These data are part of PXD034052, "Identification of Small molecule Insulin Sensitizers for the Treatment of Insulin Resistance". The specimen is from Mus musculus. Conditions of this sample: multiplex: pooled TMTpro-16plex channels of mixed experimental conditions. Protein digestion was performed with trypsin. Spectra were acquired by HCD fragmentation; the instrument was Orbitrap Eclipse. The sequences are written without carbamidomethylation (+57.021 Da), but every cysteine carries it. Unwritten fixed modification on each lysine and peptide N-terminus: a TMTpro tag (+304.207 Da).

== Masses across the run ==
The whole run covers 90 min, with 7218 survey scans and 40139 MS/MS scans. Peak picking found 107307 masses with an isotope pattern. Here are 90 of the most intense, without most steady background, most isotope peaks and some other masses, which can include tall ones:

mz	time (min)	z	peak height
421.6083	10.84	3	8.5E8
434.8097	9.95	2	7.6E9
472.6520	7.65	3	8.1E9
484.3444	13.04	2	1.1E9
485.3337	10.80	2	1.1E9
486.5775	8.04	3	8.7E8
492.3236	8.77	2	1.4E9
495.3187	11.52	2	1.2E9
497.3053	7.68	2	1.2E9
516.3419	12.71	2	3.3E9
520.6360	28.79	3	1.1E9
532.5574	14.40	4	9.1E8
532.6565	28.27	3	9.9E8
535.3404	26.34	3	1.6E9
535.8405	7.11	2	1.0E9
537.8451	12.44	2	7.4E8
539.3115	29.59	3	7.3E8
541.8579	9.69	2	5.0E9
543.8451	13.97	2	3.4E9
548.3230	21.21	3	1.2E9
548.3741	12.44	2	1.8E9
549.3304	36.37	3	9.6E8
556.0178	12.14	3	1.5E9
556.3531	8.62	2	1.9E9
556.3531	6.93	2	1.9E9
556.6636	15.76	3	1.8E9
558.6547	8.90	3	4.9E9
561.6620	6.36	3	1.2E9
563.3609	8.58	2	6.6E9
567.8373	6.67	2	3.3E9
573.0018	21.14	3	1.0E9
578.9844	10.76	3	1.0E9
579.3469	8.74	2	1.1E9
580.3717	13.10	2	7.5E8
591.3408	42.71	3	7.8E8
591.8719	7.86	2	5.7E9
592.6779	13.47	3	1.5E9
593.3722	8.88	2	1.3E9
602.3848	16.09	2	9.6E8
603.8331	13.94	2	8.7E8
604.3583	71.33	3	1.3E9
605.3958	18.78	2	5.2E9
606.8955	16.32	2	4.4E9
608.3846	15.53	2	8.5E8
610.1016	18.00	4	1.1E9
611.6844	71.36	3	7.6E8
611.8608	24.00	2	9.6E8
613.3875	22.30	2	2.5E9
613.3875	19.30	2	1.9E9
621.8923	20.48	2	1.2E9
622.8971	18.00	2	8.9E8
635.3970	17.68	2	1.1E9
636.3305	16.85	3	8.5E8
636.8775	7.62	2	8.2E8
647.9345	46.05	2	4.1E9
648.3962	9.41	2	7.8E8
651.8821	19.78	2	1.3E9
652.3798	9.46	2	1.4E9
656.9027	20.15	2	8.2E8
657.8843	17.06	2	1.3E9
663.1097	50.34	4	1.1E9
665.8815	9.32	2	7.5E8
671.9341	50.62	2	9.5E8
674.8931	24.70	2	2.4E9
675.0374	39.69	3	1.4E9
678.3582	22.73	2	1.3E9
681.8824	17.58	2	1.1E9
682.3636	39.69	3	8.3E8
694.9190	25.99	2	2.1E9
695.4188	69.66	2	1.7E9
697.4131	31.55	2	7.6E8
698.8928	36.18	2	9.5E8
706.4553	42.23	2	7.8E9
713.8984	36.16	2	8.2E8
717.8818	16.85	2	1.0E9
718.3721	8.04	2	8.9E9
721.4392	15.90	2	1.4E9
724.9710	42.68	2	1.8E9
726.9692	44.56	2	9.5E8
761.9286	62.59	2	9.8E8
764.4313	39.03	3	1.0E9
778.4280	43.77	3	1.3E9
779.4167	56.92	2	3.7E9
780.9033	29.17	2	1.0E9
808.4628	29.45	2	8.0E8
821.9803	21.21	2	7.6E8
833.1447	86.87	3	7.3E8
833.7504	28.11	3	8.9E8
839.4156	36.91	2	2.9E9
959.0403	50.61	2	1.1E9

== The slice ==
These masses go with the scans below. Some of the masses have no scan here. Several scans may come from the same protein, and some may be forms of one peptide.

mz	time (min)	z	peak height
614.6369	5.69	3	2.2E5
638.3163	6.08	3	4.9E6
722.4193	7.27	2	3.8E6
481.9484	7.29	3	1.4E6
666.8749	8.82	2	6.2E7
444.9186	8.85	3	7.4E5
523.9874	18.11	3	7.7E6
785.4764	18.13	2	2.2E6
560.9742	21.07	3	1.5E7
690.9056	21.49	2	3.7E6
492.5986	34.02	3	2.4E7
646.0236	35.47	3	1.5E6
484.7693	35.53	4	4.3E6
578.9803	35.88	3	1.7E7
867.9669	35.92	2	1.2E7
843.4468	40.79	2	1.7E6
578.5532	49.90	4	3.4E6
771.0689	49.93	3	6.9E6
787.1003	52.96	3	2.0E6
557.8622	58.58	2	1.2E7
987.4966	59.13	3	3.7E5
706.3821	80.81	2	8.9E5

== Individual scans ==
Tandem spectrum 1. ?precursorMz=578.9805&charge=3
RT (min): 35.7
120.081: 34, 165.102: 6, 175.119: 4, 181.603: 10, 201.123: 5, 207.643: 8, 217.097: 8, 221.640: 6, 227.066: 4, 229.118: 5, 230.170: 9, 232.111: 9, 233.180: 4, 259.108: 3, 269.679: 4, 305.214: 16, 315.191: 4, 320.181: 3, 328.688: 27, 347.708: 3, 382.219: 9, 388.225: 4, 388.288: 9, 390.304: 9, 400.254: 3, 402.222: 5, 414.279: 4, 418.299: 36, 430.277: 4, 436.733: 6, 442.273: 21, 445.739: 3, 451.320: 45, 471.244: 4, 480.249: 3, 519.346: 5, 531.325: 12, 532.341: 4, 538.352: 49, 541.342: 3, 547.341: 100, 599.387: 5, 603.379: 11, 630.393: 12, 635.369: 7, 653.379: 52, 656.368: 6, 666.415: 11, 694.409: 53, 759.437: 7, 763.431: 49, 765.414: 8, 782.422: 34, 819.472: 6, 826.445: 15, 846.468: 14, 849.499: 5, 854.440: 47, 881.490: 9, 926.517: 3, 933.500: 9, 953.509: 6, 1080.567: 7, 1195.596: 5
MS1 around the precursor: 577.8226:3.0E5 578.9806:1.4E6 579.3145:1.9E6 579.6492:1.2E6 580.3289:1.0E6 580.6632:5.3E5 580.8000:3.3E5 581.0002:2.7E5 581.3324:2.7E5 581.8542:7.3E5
Match: IEFCVEDSK
Estimated probability: 99%
Source protein: Prostaglandin E synthase 3 (Ptges3, Q9R0Q7)
Assigned peaks: 451.320: y1, 538.352: y2, 269.679: y2^2, 653.379: y3, 782.422: y4, 881.490: y5, 418.299: b1, 547.341: b2, 694.409: b3, 854.440: b4, 953.509: b5, 635.369: y3-H2O, 390.304: a1, 519.346: a2, 666.415: a3, 826.445: a4, 201.123: internal-VE-CO, 229.118: internal-VE, 120.081: imm(F), 305.214: cleaved tag

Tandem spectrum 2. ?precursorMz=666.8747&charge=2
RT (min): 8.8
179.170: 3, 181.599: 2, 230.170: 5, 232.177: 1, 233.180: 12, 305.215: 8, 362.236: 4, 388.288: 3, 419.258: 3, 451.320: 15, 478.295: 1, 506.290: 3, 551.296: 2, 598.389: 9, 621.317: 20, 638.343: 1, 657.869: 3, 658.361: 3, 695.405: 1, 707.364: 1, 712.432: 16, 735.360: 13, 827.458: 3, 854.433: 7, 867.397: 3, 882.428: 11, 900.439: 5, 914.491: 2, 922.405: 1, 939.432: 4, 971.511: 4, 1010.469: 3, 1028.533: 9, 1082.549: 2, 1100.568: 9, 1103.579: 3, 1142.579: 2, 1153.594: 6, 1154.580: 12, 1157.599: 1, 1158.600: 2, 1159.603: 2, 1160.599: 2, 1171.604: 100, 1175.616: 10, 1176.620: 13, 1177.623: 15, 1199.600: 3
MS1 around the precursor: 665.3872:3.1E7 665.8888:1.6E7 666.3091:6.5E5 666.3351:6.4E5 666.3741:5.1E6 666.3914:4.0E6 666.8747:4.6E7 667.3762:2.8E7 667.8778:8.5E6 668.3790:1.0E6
Match: GGSDNFK
Estimated probability: 99%
Source protein: Prostaglandin E synthase 3 (Ptges3, Q9R0Q7)
Assigned peaks: 451.320: y1, 598.389: y2, 712.432: y3, 827.458: y4, 914.491: y5, 971.511: y6, 362.236: b1, 419.258: b2, 506.290: b3, 621.317: b4, 735.360: b5, 882.428: b6, 695.405: y3-NH3, 478.295: a3, 707.364: a5, 854.433: a6, 657.869: precursor-H2O^2, 658.361: precursor-NH3^2, 305.215: cleaved tag

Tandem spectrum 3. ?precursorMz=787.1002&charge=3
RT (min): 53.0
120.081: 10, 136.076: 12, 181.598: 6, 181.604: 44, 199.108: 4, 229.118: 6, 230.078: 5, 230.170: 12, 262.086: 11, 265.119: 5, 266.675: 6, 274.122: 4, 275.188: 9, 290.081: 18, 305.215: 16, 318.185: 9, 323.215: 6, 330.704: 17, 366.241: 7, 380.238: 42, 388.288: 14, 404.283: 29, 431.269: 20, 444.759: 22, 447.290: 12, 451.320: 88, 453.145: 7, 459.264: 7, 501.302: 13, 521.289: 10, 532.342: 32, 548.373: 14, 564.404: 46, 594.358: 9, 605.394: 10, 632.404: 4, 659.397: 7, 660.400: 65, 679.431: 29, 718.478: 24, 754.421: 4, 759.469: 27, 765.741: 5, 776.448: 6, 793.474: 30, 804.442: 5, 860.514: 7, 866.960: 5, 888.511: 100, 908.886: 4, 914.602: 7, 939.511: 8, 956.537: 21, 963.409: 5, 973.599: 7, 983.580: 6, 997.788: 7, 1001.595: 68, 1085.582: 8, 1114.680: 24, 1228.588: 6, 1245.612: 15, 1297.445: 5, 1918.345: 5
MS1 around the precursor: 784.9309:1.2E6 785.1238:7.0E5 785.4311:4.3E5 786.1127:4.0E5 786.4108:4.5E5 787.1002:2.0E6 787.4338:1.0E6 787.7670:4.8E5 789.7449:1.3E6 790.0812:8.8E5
Match: VQQVELICEYNDLK
Estimated probability: 99%
Source protein: Putative E3 ubiquitin-protein ligase UBR7 (Ubr7, Q8BU04)
Assigned peaks: 451.320: y1, 564.404: y2, 679.431: y3, 793.474: y4, 956.537: y5, 1085.582: y6, 1245.612: y7, 404.283: b1, 532.342: b2, 660.400: b3, 759.469: b4, 888.511: b5, 1001.595: b6, 1114.680: b7, 776.448: y4-NH3, 939.511: y5-NH3, 1228.588: y7-NH3, 983.580: b6-H2O, 632.404: a3, 860.514: a5, 973.599: a6, 229.118: internal-VE, 230.078: internal-ND, 262.086: internal-CE-CO, 274.122: internal-IC, 290.081: internal-CE, 453.145: internal-CEY, 136.076: imm(Y), 305.215: cleaved tag

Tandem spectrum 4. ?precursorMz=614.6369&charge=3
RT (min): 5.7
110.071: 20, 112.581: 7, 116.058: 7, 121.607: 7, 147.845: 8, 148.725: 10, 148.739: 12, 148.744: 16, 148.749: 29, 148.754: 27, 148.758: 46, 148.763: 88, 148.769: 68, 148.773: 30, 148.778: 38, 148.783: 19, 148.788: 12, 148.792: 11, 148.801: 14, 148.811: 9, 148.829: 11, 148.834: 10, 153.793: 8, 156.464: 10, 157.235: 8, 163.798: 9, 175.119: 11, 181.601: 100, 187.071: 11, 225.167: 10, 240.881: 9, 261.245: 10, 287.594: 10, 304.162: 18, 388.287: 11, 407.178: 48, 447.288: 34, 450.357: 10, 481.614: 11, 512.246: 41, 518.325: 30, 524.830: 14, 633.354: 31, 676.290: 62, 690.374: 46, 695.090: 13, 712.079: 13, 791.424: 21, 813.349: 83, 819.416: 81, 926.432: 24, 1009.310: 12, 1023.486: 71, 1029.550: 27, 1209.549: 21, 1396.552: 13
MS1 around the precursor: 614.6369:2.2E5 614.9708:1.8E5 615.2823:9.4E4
Match: AAADGEPLHNEEER
Estimated probability: 99%
Source protein: DDRGK domain-containing protein 1 (Ddrgk1, Q80WW9)
Assigned peaks: 175.119: y1, 304.162: y2, 676.290: y5, 813.349: y6, 407.178: y6^2, 926.432: y7, 1023.486: y8, 512.246: y8^2, 1209.549: y10, 447.288: b2, 518.325: b3, 633.354: b4, 690.374: b5, 819.416: b6, 1029.550: b8, 791.424: a6, 187.071: internal-AD, 110.071: imm(H)

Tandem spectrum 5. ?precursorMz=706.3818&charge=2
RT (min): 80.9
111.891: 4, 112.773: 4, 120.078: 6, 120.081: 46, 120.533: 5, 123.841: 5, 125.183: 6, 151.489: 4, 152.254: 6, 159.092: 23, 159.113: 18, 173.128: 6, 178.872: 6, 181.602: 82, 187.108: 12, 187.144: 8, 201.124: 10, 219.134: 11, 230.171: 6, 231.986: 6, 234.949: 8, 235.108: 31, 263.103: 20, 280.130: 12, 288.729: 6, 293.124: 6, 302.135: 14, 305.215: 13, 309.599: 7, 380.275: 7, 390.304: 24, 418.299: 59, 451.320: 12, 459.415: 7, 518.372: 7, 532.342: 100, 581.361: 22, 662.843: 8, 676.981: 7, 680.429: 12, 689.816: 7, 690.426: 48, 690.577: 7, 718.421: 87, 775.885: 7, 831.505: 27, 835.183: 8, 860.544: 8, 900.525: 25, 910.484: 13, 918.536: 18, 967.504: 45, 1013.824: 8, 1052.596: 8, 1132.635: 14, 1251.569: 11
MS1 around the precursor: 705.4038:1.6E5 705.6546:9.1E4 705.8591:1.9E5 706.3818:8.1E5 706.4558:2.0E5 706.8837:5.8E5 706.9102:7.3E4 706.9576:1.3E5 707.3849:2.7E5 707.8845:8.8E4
Match: LNWLSVDFN
Estimated probability: 99%
Source protein: Prostaglandin E synthase 3 (Ptges3, Q9R0Q7)
Assigned peaks: 280.130: y2, 418.299: b1, 532.342: b2, 718.421: b3, 831.505: b4, 918.536: b5, 1132.635: b7, 263.103: y2-NH3, 900.525: b5-H2O, 390.304: a1, 690.426: a3, 159.113: internal-SV-CO, 173.128: internal-LS-CO, 187.108: internal-SV, 201.124: internal-LS, 302.135: internal-SVD, 120.081: imm(F), 159.092: imm(W), 305.215: cleaved tag

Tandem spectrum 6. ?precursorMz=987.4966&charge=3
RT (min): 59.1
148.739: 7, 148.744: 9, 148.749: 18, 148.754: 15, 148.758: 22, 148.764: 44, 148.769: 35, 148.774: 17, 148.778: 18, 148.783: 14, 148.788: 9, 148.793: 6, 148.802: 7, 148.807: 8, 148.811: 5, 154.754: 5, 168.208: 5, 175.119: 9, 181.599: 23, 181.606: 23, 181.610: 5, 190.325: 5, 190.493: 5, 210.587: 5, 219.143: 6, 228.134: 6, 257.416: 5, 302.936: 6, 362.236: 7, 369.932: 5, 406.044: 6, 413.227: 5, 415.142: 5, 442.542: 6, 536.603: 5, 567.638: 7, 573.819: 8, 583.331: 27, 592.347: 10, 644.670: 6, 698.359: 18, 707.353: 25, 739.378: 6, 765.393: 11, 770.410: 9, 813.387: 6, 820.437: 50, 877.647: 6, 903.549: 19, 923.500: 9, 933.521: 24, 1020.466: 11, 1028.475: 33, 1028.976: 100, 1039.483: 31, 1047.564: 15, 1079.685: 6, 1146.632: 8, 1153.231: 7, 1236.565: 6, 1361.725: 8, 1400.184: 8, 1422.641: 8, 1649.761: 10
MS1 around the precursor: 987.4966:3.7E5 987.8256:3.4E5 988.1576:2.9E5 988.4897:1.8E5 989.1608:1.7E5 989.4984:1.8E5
Match: ATDDLINVTGGLWNM(ox)PEDN(deam)GLHTR
Estimated probability: 85%
Source protein: Lariat debranching enzyme (Dbr1, Q923B1)
Assigned peaks: 175.119: y1, 413.227: y3, 583.331: y5, 698.359: y6, 813.387: y7, 1039.483: y9, 707.353: b4, 820.437: b5, 933.521: b6, 1047.564: b7, 1146.632: b8, 1361.725: b11, 1236.565: y11-CH4SO, 1422.641: y12-CH4SO, 1649.761: y15-CH4SO, 228.134: internal-GGL

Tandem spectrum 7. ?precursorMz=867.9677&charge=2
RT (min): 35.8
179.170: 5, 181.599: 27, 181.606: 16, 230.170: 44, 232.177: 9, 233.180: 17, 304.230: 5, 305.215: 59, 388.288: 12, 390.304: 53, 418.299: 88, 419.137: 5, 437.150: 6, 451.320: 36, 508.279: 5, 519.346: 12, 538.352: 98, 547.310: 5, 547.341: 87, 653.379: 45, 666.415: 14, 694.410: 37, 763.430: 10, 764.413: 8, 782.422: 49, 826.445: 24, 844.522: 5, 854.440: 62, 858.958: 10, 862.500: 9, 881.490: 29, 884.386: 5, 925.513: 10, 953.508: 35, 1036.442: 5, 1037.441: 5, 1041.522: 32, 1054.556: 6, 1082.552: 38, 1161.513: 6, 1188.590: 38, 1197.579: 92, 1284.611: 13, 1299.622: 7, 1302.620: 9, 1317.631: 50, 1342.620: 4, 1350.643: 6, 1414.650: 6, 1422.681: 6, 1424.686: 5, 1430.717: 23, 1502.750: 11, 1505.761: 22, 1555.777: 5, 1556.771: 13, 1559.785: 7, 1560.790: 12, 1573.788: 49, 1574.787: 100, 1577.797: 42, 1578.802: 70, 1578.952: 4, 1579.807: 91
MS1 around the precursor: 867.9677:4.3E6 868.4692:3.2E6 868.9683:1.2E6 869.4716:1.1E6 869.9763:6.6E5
The same neutral mass as scan 1, in a different charge state and at about the same time. The peaks in common include scan 1's b3, b4, b5, y1, y2, y3, y4 and y5.
Match: IEFCVEDSK
Estimated probability: 99%
Source protein: Prostaglandin E synthase 3 (Ptges3, Q9R0Q7)
Assigned peaks: 451.320: y1, 538.352: y2, 653.379: y3, 782.422: y4, 881.490: y5, 1041.522: y6, 1188.590: y7, 1317.631: y8, 418.299: b1, 547.341: b2, 694.410: b3, 854.440: b4, 953.508: b5, 1082.552: b6, 1197.579: b7, 1284.611: b8, 764.413: y4-H2O, 1299.622: y8-H2O, 390.304: a1, 519.346: a2, 666.415: a3, 826.445: a4, 925.513: a5, 1054.556: a6, 858.958: precursor-H2O^2, 419.137: internal-EFC-H2O, 437.150: internal-EFC, 305.215: cleaved tag

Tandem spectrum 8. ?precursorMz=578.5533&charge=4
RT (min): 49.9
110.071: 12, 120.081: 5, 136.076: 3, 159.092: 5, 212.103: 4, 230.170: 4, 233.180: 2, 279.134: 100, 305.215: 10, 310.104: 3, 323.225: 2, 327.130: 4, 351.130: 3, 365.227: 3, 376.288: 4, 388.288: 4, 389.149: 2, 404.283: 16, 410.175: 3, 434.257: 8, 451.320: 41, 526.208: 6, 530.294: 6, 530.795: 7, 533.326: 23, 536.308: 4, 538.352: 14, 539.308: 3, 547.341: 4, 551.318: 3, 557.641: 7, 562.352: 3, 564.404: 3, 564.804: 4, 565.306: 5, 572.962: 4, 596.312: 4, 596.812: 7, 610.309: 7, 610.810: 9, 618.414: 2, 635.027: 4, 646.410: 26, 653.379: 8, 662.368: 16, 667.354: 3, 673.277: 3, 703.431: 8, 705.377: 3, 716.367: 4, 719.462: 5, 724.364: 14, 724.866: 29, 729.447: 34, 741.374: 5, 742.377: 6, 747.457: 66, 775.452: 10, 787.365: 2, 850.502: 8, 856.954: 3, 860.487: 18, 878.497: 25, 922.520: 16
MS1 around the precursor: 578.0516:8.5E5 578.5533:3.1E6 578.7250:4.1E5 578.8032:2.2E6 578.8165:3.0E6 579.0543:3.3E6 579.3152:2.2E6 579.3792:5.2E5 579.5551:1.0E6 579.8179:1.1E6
Match: EIDLFHCIDPNDSK
Estimated probability: 99%
Source protein: Prostaglandin E synthase 3 (Ptges3, Q9R0Q7)
Assigned peaks: 451.320: y1, 538.352: y2, 653.379: y3, 434.257: b1, 547.341: b2, 662.368: b3, 775.452: b4, 922.520: b5, 530.294: b6^2, 610.309: b7^2, 724.364: b9^2, 747.457: a4, 327.130: internal-DPN, 389.149: internal-CID, 526.208: internal-HCID, 110.071: imm(H), 120.081: imm(F), 305.215: cleaved tag, 530.795: b6^2+i, 610.810: b7^2+i

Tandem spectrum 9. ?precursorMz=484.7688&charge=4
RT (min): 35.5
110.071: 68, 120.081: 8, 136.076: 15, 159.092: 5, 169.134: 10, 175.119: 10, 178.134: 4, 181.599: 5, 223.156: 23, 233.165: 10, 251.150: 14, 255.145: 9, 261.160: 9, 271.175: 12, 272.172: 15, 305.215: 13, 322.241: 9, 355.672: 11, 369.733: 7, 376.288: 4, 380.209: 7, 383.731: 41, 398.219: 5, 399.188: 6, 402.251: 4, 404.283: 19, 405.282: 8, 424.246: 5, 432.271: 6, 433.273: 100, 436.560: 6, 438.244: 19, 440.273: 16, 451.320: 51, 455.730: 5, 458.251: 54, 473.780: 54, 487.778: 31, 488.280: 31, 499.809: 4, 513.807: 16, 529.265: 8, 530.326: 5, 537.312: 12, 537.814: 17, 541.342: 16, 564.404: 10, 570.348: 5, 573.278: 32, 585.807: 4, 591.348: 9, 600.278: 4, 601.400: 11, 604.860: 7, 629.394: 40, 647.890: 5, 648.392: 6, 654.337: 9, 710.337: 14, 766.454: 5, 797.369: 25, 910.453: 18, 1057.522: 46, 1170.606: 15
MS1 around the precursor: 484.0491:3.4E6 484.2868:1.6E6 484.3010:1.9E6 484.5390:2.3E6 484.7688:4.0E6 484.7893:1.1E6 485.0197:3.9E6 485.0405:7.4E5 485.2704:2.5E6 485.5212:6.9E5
Match: QPVHIFLSHDWPR
Estimated probability: 99%
Source protein: Lariat debranching enzyme (Dbr1, Q923B1)
Assigned peaks: 175.119: y1, 272.172: y2, 458.251: y3, 573.278: y4, 710.337: y5, 355.672: y5^2, 797.369: y6, 399.188: y6^2, 910.453: y7, 455.730: y7^2, 1057.522: y8, 529.265: y8^2, 1170.606: y9, 585.807: y9^2, 654.337: y10^2, 436.560: y10^3, 433.273: b1, 530.326: b2, 629.394: b3, 766.454: b4, 383.731: b4^2, 440.273: b5^2, 513.807: b6^2, 570.348: b7^2, 255.145: y2-NH3, 604.860: b8-H2O^2, 405.282: a1, 601.400: a3, 223.156: internal-HI-CO, 233.165: internal-IF-CO, 251.150: internal-HI, 261.160: internal-IF, 398.219: internal-HIF, 110.071: imm(H), 120.081: imm(F), 159.092: imm(W), 305.215: cleaved tag

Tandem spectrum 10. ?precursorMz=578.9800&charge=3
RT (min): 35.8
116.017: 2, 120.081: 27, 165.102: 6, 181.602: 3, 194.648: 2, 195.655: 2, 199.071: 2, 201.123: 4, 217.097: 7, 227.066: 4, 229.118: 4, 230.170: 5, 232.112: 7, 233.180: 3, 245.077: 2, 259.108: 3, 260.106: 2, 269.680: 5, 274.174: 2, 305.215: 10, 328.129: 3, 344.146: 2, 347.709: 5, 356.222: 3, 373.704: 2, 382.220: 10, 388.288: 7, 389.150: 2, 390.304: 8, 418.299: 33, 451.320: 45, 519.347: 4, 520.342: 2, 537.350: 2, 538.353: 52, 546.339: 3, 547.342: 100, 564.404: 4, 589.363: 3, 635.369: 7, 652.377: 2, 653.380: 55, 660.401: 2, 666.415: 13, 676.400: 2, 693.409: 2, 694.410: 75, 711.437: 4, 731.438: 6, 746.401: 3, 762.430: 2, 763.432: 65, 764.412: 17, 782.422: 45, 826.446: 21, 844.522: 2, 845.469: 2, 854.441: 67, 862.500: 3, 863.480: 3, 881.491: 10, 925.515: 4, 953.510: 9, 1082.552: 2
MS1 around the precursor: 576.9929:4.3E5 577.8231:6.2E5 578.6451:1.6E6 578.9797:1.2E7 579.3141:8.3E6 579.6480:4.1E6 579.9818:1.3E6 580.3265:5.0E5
The same precursor as scan 1 and at about the same time. Shared peaks include scan 1's b4, b5, y1, y2, y2^2, y3, y4 and y5.
Match: IEFCVEDSK
Estimated probability: 99%
Source protein: Prostaglandin E synthase 3 (Ptges3, Q9R0Q7)
Assigned peaks: 451.320: y1, 538.353: y2, 269.680: y2^2, 653.380: y3, 782.422: y4, 881.491: y5, 418.299: b1, 547.342: b2, 694.410: b3, 854.441: b4, 953.510: b5, 1082.552: b6, 520.342: y2-H2O, 635.369: y3-H2O, 764.412: y4-H2O, 863.480: y5-H2O, 676.400: b3-H2O, 390.304: a1, 519.347: a2, 666.415: a3, 826.446: a4, 925.515: a5, 201.123: internal-VE-CO, 227.066: internal-ED-H2O, 229.118: internal-VE, 232.112: internal-CV-CO, 245.077: internal-ED, 260.106: internal-CV, 344.146: internal-VED, 389.150: internal-CVE, 120.081: imm(F), 305.215: cleaved tag

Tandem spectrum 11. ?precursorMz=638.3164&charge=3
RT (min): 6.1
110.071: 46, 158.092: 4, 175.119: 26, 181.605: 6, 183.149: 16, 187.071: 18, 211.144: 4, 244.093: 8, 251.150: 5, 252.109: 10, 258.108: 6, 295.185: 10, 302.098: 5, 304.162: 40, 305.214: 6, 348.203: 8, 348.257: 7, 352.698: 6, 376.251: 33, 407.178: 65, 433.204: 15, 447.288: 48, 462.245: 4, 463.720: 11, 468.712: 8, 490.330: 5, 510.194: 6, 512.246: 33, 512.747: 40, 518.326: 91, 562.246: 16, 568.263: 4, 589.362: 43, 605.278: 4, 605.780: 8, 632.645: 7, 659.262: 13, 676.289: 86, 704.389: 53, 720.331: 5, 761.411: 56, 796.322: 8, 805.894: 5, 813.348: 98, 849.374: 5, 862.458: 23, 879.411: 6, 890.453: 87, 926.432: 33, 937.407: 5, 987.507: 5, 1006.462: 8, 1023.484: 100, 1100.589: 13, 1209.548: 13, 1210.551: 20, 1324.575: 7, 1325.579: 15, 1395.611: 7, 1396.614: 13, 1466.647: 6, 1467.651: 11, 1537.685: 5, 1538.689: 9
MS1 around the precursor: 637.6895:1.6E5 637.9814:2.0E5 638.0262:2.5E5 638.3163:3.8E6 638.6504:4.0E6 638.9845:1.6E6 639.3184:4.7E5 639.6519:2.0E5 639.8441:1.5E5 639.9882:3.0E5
Compared with scan 4, this peptide measures about 71.04 Da heavier. Recurring here: that scan's y2, y5, y6, y6^2, y7, y8, y8^2 and y10. Shifted by that mass: scan 4's b4 to 704.389 (b5 here), b5 to 761.411 (b6 here), b6 to 890.453 (b7 here), b8 to 1100.589 (b9 here).
Match: AAAADGEPLHNEEER
Estimated probability: 99%
Source protein: DDRGK domain-containing protein 1 (Ddrgk1, Q80WW9)
Assigned peaks: 175.119: y1, 304.162: y2, 433.204: y3, 562.246: y4, 676.289: y5, 813.348: y6, 407.178: y6^2, 926.432: y7, 463.720: y7^2, 1023.484: y8, 512.246: y8^2, 1209.548: y10, 605.278: y10^2, 1324.575: y11, 1395.611: y12, 1466.647: y13, 1537.685: y14, 376.251: b1, 447.288: b2, 518.326: b3, 589.362: b4, 704.389: b5, 761.411: b6, 890.453: b7, 987.507: b8, 1100.589: b9, 158.092: y1-NH3, 659.262: y5-NH3, 796.322: y6-NH3, 1006.462: y8-NH3, 348.257: a1, 490.330: a3, 862.458: a7, 632.645: precursor-NH3^3, 183.149: internal-PL-CO, 187.071: internal-AD, 211.144: internal-PL, 244.093: internal-NE, 251.150: internal-LH, 252.109: internal-HN, 258.108: internal-AAD, 302.098: internal-DGE, 348.203: internal-PLH, 462.245: internal-PLHN, 510.194: internal-HNEE, 720.331: internal-PLHNEE, 110.071: imm(H), 305.214: cleaved tag, 512.747: y8^2+i, 1538.689: y14+i

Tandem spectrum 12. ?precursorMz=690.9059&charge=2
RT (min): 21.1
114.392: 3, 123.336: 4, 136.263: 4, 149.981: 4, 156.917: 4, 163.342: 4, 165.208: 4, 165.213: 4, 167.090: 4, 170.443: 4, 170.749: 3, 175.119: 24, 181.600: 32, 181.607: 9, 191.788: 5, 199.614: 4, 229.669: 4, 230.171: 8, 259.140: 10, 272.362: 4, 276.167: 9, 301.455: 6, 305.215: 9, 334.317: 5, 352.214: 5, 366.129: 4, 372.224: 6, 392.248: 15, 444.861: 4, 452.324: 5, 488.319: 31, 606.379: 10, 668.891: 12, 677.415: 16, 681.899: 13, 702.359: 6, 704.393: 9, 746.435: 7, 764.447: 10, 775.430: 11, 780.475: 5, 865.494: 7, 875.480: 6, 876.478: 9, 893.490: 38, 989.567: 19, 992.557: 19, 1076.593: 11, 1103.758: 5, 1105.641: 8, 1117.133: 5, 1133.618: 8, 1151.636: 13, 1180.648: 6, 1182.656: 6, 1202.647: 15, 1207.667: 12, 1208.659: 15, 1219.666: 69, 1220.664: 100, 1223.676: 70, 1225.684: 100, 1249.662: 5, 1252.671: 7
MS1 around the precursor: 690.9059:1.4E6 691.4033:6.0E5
Match: SLTASEVLTR
Estimated probability: 99%
Source protein: Leucine zipper protein 1 (Luzp1, Q8R4U7)
Assigned peaks: 175.119: y1, 276.167: y2, 488.319: y4, 704.393: y6, 775.430: y7, 876.478: y8, 989.567: y9, 392.248: b1, 606.379: b3, 677.415: b4, 764.447: b5, 893.490: b6, 992.557: b7, 1105.641: b8, 259.140: y2-NH3, 372.224: y3-NH3, 746.435: b5-H2O, 875.480: b6-H2O, 865.494: a6, 681.899: precursor-H2O^2, 305.215: cleaved tag

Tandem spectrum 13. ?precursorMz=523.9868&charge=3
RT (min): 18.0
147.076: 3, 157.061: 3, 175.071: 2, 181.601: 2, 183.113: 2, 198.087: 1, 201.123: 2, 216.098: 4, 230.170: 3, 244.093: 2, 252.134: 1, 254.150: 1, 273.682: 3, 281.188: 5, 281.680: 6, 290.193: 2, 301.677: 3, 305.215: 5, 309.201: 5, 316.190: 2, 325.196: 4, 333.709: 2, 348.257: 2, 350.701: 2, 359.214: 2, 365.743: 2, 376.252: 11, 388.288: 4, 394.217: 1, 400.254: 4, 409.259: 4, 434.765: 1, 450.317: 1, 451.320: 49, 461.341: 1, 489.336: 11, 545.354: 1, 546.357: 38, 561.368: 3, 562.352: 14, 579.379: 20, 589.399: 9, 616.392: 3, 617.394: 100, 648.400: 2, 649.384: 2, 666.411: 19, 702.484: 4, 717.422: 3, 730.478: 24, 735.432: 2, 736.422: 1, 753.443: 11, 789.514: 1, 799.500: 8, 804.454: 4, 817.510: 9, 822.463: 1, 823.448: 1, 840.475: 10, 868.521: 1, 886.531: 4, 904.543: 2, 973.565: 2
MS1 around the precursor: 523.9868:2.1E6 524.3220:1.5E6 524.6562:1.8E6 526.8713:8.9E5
Match: AIGALSSSQK
Estimated probability: 99%
Source protein: Leucine zipper protein 1 (Luzp1, Q8R4U7)
Assigned peaks: 451.320: y1, 579.379: y2, 290.193: y2^2, 666.411: y3, 333.709: y3^2, 753.443: y4, 840.475: y5, 376.252: b1, 489.336: b2, 546.357: b3, 617.394: b4, 730.478: b5, 817.510: b6, 904.543: b7, 561.368: y2-H2O, 562.352: y2-NH3, 281.680: y2-NH3^2, 648.400: y3-H2O, 649.384: y3-NH3, 325.196: y3-NH3^2, 735.432: y4-H2O, 736.422: y4-NH3, 822.463: y5-H2O, 823.448: y5-NH3, 799.500: b6-H2O, 886.531: b7-H2O, 973.565: b8-H2O, 348.257: a1, 461.341: a2, 589.399: a4, 702.484: a5, 789.514: a6, 147.076: internal-SS-CO, 157.061: internal-SS-H2O, 175.071: internal-SS, 183.113: internal-LS-H2O, 198.087: internal-SQ-H2O, 201.123: internal-LS, 216.098: internal-SQ, 305.215: cleaved tag

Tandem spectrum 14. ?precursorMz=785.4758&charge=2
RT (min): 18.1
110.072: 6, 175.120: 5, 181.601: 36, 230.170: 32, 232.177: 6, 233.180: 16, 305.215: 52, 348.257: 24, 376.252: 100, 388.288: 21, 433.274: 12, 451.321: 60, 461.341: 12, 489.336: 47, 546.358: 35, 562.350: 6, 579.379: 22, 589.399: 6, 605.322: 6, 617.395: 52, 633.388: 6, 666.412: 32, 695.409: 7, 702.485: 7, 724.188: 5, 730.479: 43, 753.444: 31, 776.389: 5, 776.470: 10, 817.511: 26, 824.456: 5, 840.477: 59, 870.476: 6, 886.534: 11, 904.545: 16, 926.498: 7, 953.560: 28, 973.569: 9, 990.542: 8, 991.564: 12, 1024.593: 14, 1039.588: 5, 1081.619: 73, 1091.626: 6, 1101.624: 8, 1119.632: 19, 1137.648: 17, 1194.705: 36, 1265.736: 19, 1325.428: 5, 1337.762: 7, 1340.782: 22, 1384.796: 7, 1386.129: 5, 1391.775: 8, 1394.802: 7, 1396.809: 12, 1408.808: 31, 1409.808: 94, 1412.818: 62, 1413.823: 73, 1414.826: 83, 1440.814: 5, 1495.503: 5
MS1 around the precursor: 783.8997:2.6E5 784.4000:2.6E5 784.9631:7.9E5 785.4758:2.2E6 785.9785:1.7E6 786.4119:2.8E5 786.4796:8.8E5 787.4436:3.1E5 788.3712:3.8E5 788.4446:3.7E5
The same neutral mass as scan 13, at another charge and at about the same time. Recurring here: that scan's b5, b6, b7, y1, y2, y3, y4 and y5.
Match: AIGALSSSQK
Estimated probability: 99%
Source protein: Leucine zipper protein 1 (Luzp1, Q8R4U7)
Assigned peaks: 451.321: y1, 579.379: y2, 666.412: y3, 753.444: y4, 840.477: y5, 953.560: y6, 1024.593: y7, 1081.619: y8, 1194.705: y9, 376.252: b1, 489.336: b2, 546.358: b3, 617.395: b4, 730.479: b5, 817.511: b6, 904.545: b7, 1119.632: b9, 562.350: y2-NH3, 886.534: b7-H2O, 973.569: b8-H2O, 1101.624: b9-H2O, 348.257: a1, 461.341: a2, 589.399: a4, 702.485: a5, 776.470: precursor-H2O^2, 305.215: cleaved tag

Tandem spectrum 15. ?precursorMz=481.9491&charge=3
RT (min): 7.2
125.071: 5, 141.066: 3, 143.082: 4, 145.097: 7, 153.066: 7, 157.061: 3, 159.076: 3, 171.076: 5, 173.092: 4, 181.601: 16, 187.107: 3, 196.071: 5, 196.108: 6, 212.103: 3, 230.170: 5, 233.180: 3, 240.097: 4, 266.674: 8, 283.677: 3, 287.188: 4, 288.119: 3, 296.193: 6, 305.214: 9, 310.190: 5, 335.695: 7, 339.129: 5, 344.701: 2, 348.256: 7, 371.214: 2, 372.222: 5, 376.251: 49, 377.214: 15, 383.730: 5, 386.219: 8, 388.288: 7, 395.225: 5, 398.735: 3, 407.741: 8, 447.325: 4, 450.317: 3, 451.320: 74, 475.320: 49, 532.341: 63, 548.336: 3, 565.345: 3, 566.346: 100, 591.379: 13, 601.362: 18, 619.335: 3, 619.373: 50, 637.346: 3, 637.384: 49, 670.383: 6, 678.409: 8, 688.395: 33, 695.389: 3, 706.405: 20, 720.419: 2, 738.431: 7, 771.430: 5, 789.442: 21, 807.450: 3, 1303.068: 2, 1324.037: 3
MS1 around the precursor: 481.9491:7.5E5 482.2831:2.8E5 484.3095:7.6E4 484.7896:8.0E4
Match: AVGSSTADK
Estimated probability: 99%
Source protein: NAD-dependent protein deacetylase sirtuin-1 (Sirt1, Q923E4)
Assigned peaks: 451.320: y1, 566.346: y2, 283.677: y2^2, 637.384: y3, 738.431: y4, 376.251: b1, 475.320: b2, 532.341: b3, 619.373: b4, 706.405: b5, 807.450: b6, 548.336: y2-H2O, 310.190: y3-H2O^2, 720.419: y4-H2O, 601.362: b4-H2O, 688.395: b5-H2O, 789.442: b6-H2O, 348.256: a1, 447.325: a2, 591.379: a4, 678.409: a5, 145.097: internal-TA-CO, 173.092: internal-TA, 288.119: internal-TAD, 305.214: cleaved tag

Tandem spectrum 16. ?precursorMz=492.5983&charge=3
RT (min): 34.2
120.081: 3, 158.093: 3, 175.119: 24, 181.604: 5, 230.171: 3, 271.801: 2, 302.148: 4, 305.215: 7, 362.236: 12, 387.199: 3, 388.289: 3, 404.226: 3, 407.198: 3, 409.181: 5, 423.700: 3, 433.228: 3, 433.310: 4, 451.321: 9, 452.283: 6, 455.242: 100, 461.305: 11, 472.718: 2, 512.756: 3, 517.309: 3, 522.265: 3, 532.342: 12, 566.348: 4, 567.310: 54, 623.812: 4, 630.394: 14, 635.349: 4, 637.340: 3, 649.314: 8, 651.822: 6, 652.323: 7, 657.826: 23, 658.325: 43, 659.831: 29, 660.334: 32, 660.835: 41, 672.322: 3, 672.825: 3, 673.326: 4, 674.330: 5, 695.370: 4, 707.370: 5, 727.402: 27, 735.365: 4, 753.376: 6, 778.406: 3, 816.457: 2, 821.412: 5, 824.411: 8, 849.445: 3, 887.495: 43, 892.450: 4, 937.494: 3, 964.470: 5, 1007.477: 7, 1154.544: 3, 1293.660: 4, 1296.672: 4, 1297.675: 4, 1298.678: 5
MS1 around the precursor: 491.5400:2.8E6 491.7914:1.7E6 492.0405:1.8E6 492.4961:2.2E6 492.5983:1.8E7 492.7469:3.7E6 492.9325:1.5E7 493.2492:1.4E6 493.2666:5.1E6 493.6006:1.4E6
Match: FDAGELITQR plus a sodium ion in place of a proton (+21.982 Da), site not determined
Estimated probability: 90%
Source protein: Prohibitin 1 (Phb1, P67778)
Assigned peaks: 175.119: y1, 404.226: y3, 517.309: y4, 630.394: y5, 455.242: y8^2, 512.756: y9^2, 452.283: b1, 567.310: b2, 695.370: b4, 158.093: y1-NH3, 387.199: y3-NH3, 821.412: y7-NH3, 892.450: y8-NH3, 1007.477: y9-NH3, 120.081: imm(F), 305.215: cleaved tag

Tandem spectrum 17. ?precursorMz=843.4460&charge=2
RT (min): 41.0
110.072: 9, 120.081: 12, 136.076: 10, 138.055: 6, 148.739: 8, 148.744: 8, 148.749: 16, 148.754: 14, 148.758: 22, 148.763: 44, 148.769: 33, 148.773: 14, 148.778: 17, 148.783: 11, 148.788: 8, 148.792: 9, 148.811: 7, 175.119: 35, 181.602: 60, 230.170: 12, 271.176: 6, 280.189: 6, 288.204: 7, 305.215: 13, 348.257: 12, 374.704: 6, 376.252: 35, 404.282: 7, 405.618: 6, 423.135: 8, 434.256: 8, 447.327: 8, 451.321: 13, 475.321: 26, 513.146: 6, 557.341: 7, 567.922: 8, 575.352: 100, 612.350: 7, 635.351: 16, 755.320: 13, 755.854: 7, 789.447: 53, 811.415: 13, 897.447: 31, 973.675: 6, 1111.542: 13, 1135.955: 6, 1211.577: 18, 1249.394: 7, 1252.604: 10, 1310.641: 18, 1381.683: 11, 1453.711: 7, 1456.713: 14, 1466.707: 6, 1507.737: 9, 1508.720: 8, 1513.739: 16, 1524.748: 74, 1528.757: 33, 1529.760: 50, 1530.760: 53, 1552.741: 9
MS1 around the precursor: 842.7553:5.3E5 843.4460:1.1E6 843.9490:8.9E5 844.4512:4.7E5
Match: AVCFDVDSTVIR
Estimated probability: 99%
Source protein: Phosphoserine phosphatase (Psph, Q99LS3)
Assigned peaks: 175.119: y1, 288.204: y2, 575.352: y5, 789.447: y7, 1211.577: y10, 1310.641: y11, 376.252: b1, 475.321: b2, 635.351: b3, 897.447: b5, 1111.542: b7, 271.176: y2-NH3, 557.341: y5-H2O, 348.257: a1, 447.327: a2, 423.135: internal-CFD, 120.081: imm(F), 305.215: cleaved tag

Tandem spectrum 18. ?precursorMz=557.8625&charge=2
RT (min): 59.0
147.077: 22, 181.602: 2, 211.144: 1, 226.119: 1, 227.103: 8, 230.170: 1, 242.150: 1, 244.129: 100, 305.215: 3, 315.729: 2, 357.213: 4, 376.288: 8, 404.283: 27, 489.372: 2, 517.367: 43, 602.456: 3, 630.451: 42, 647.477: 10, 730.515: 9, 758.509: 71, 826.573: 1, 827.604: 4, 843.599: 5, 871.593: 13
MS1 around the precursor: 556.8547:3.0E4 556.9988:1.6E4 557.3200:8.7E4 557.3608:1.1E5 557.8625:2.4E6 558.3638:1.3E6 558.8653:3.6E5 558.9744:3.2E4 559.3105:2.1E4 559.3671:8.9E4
Match: VLLQLPQ
Estimated probability: 98%
Source protein: Prohibitin 1 (Phb1, P67778)
Assigned peaks: 147.077: y1, 244.129: y2, 357.213: y3, 404.283: b1, 517.367: b2, 630.451: b3, 758.509: b4, 871.593: b5, 226.119: y2-H2O, 227.103: y2-NH3, 376.288: a1, 489.372: a2, 602.456: a3, 730.515: a4, 843.599: a5, 211.144: internal-LP, 242.150: internal-LQ, 305.215: cleaved tag

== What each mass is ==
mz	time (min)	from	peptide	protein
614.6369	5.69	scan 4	AAADGEPLHNEEER	Ddrgk1
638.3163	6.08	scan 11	AAAADGEPLHNEEER	Ddrgk1
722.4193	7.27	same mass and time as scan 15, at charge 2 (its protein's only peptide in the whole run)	AVGSSTADK	Sirt1 (rests on one peptide)
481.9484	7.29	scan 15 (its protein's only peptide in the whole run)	AVGSSTADK	Sirt1 (rests on one peptide)
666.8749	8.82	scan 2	GGSDNFK	Ptges3
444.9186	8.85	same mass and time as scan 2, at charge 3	GGSDNFK	Ptges3
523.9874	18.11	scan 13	AIGALSSSQK	Luzp1
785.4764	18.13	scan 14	AIGALSSSQK	Luzp1
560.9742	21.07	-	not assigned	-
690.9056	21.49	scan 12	SLTASEVLTR	Luzp1
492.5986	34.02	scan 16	FDAGELITQR and a sodium ion in place of a proton (+21.982 Da), position not fixed by the fragments	Phb1
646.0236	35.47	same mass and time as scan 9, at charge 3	QPVHIFLSHDWPR	Dbr1
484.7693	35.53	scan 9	QPVHIFLSHDWPR	Dbr1
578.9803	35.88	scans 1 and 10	IEFCVEDSK	Ptges3
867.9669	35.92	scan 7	IEFCVEDSK	Ptges3
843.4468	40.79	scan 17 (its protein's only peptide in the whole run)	AVCFDVDSTVIR	Psph (rests on one peptide)
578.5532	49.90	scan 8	EIDLFHCIDPNDSK	Ptges3
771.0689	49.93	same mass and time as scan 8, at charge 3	EIDLFHCIDPNDSK	Ptges3
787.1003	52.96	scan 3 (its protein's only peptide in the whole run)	VQQVELICEYNDLK	Ubr7 (rests on one peptide)
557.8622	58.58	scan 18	VLLQLPQ	Phb1
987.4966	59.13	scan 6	ATDDLINVTGGLWNM(ox)PEDN(deam)GLHTR	Dbr1
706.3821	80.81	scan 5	LNWLSVDFN	Ptges3

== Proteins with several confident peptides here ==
- Scans 1, 2, 5, 7, 8 and 10: 4 peptides of Prostaglandin E synthase 3 (Ptges3, Q9R0Q7). These scans cover residues 17-25, 42-48, 52-65 and 96-104 of its 160 residues.
- Scans 4 and 11: 2 peptides of DDRGK domain-containing protein 1 (Ddrgk1, Q80WW9). These scans cover residues 28-42 of its 315 residues.
- Scans 6 and 9: 2 peptides of Lariat debranching enzyme (Dbr1, Q923B1). These scans cover residues 166-178 and 291-314 of its 550 residues.
- Scans 12, 13 and 14: 2 peptides of Leucine zipper protein 1 (Luzp1, Q8R4U7). These scans cover residues 564-573 and 989-998 of its 1068 residues.
- Scans 16 and 18: 2 peptides of Prohibitin 1 (Phb1, P67778). These scans cover residues 134-143 and 266-272 of its 272 residues.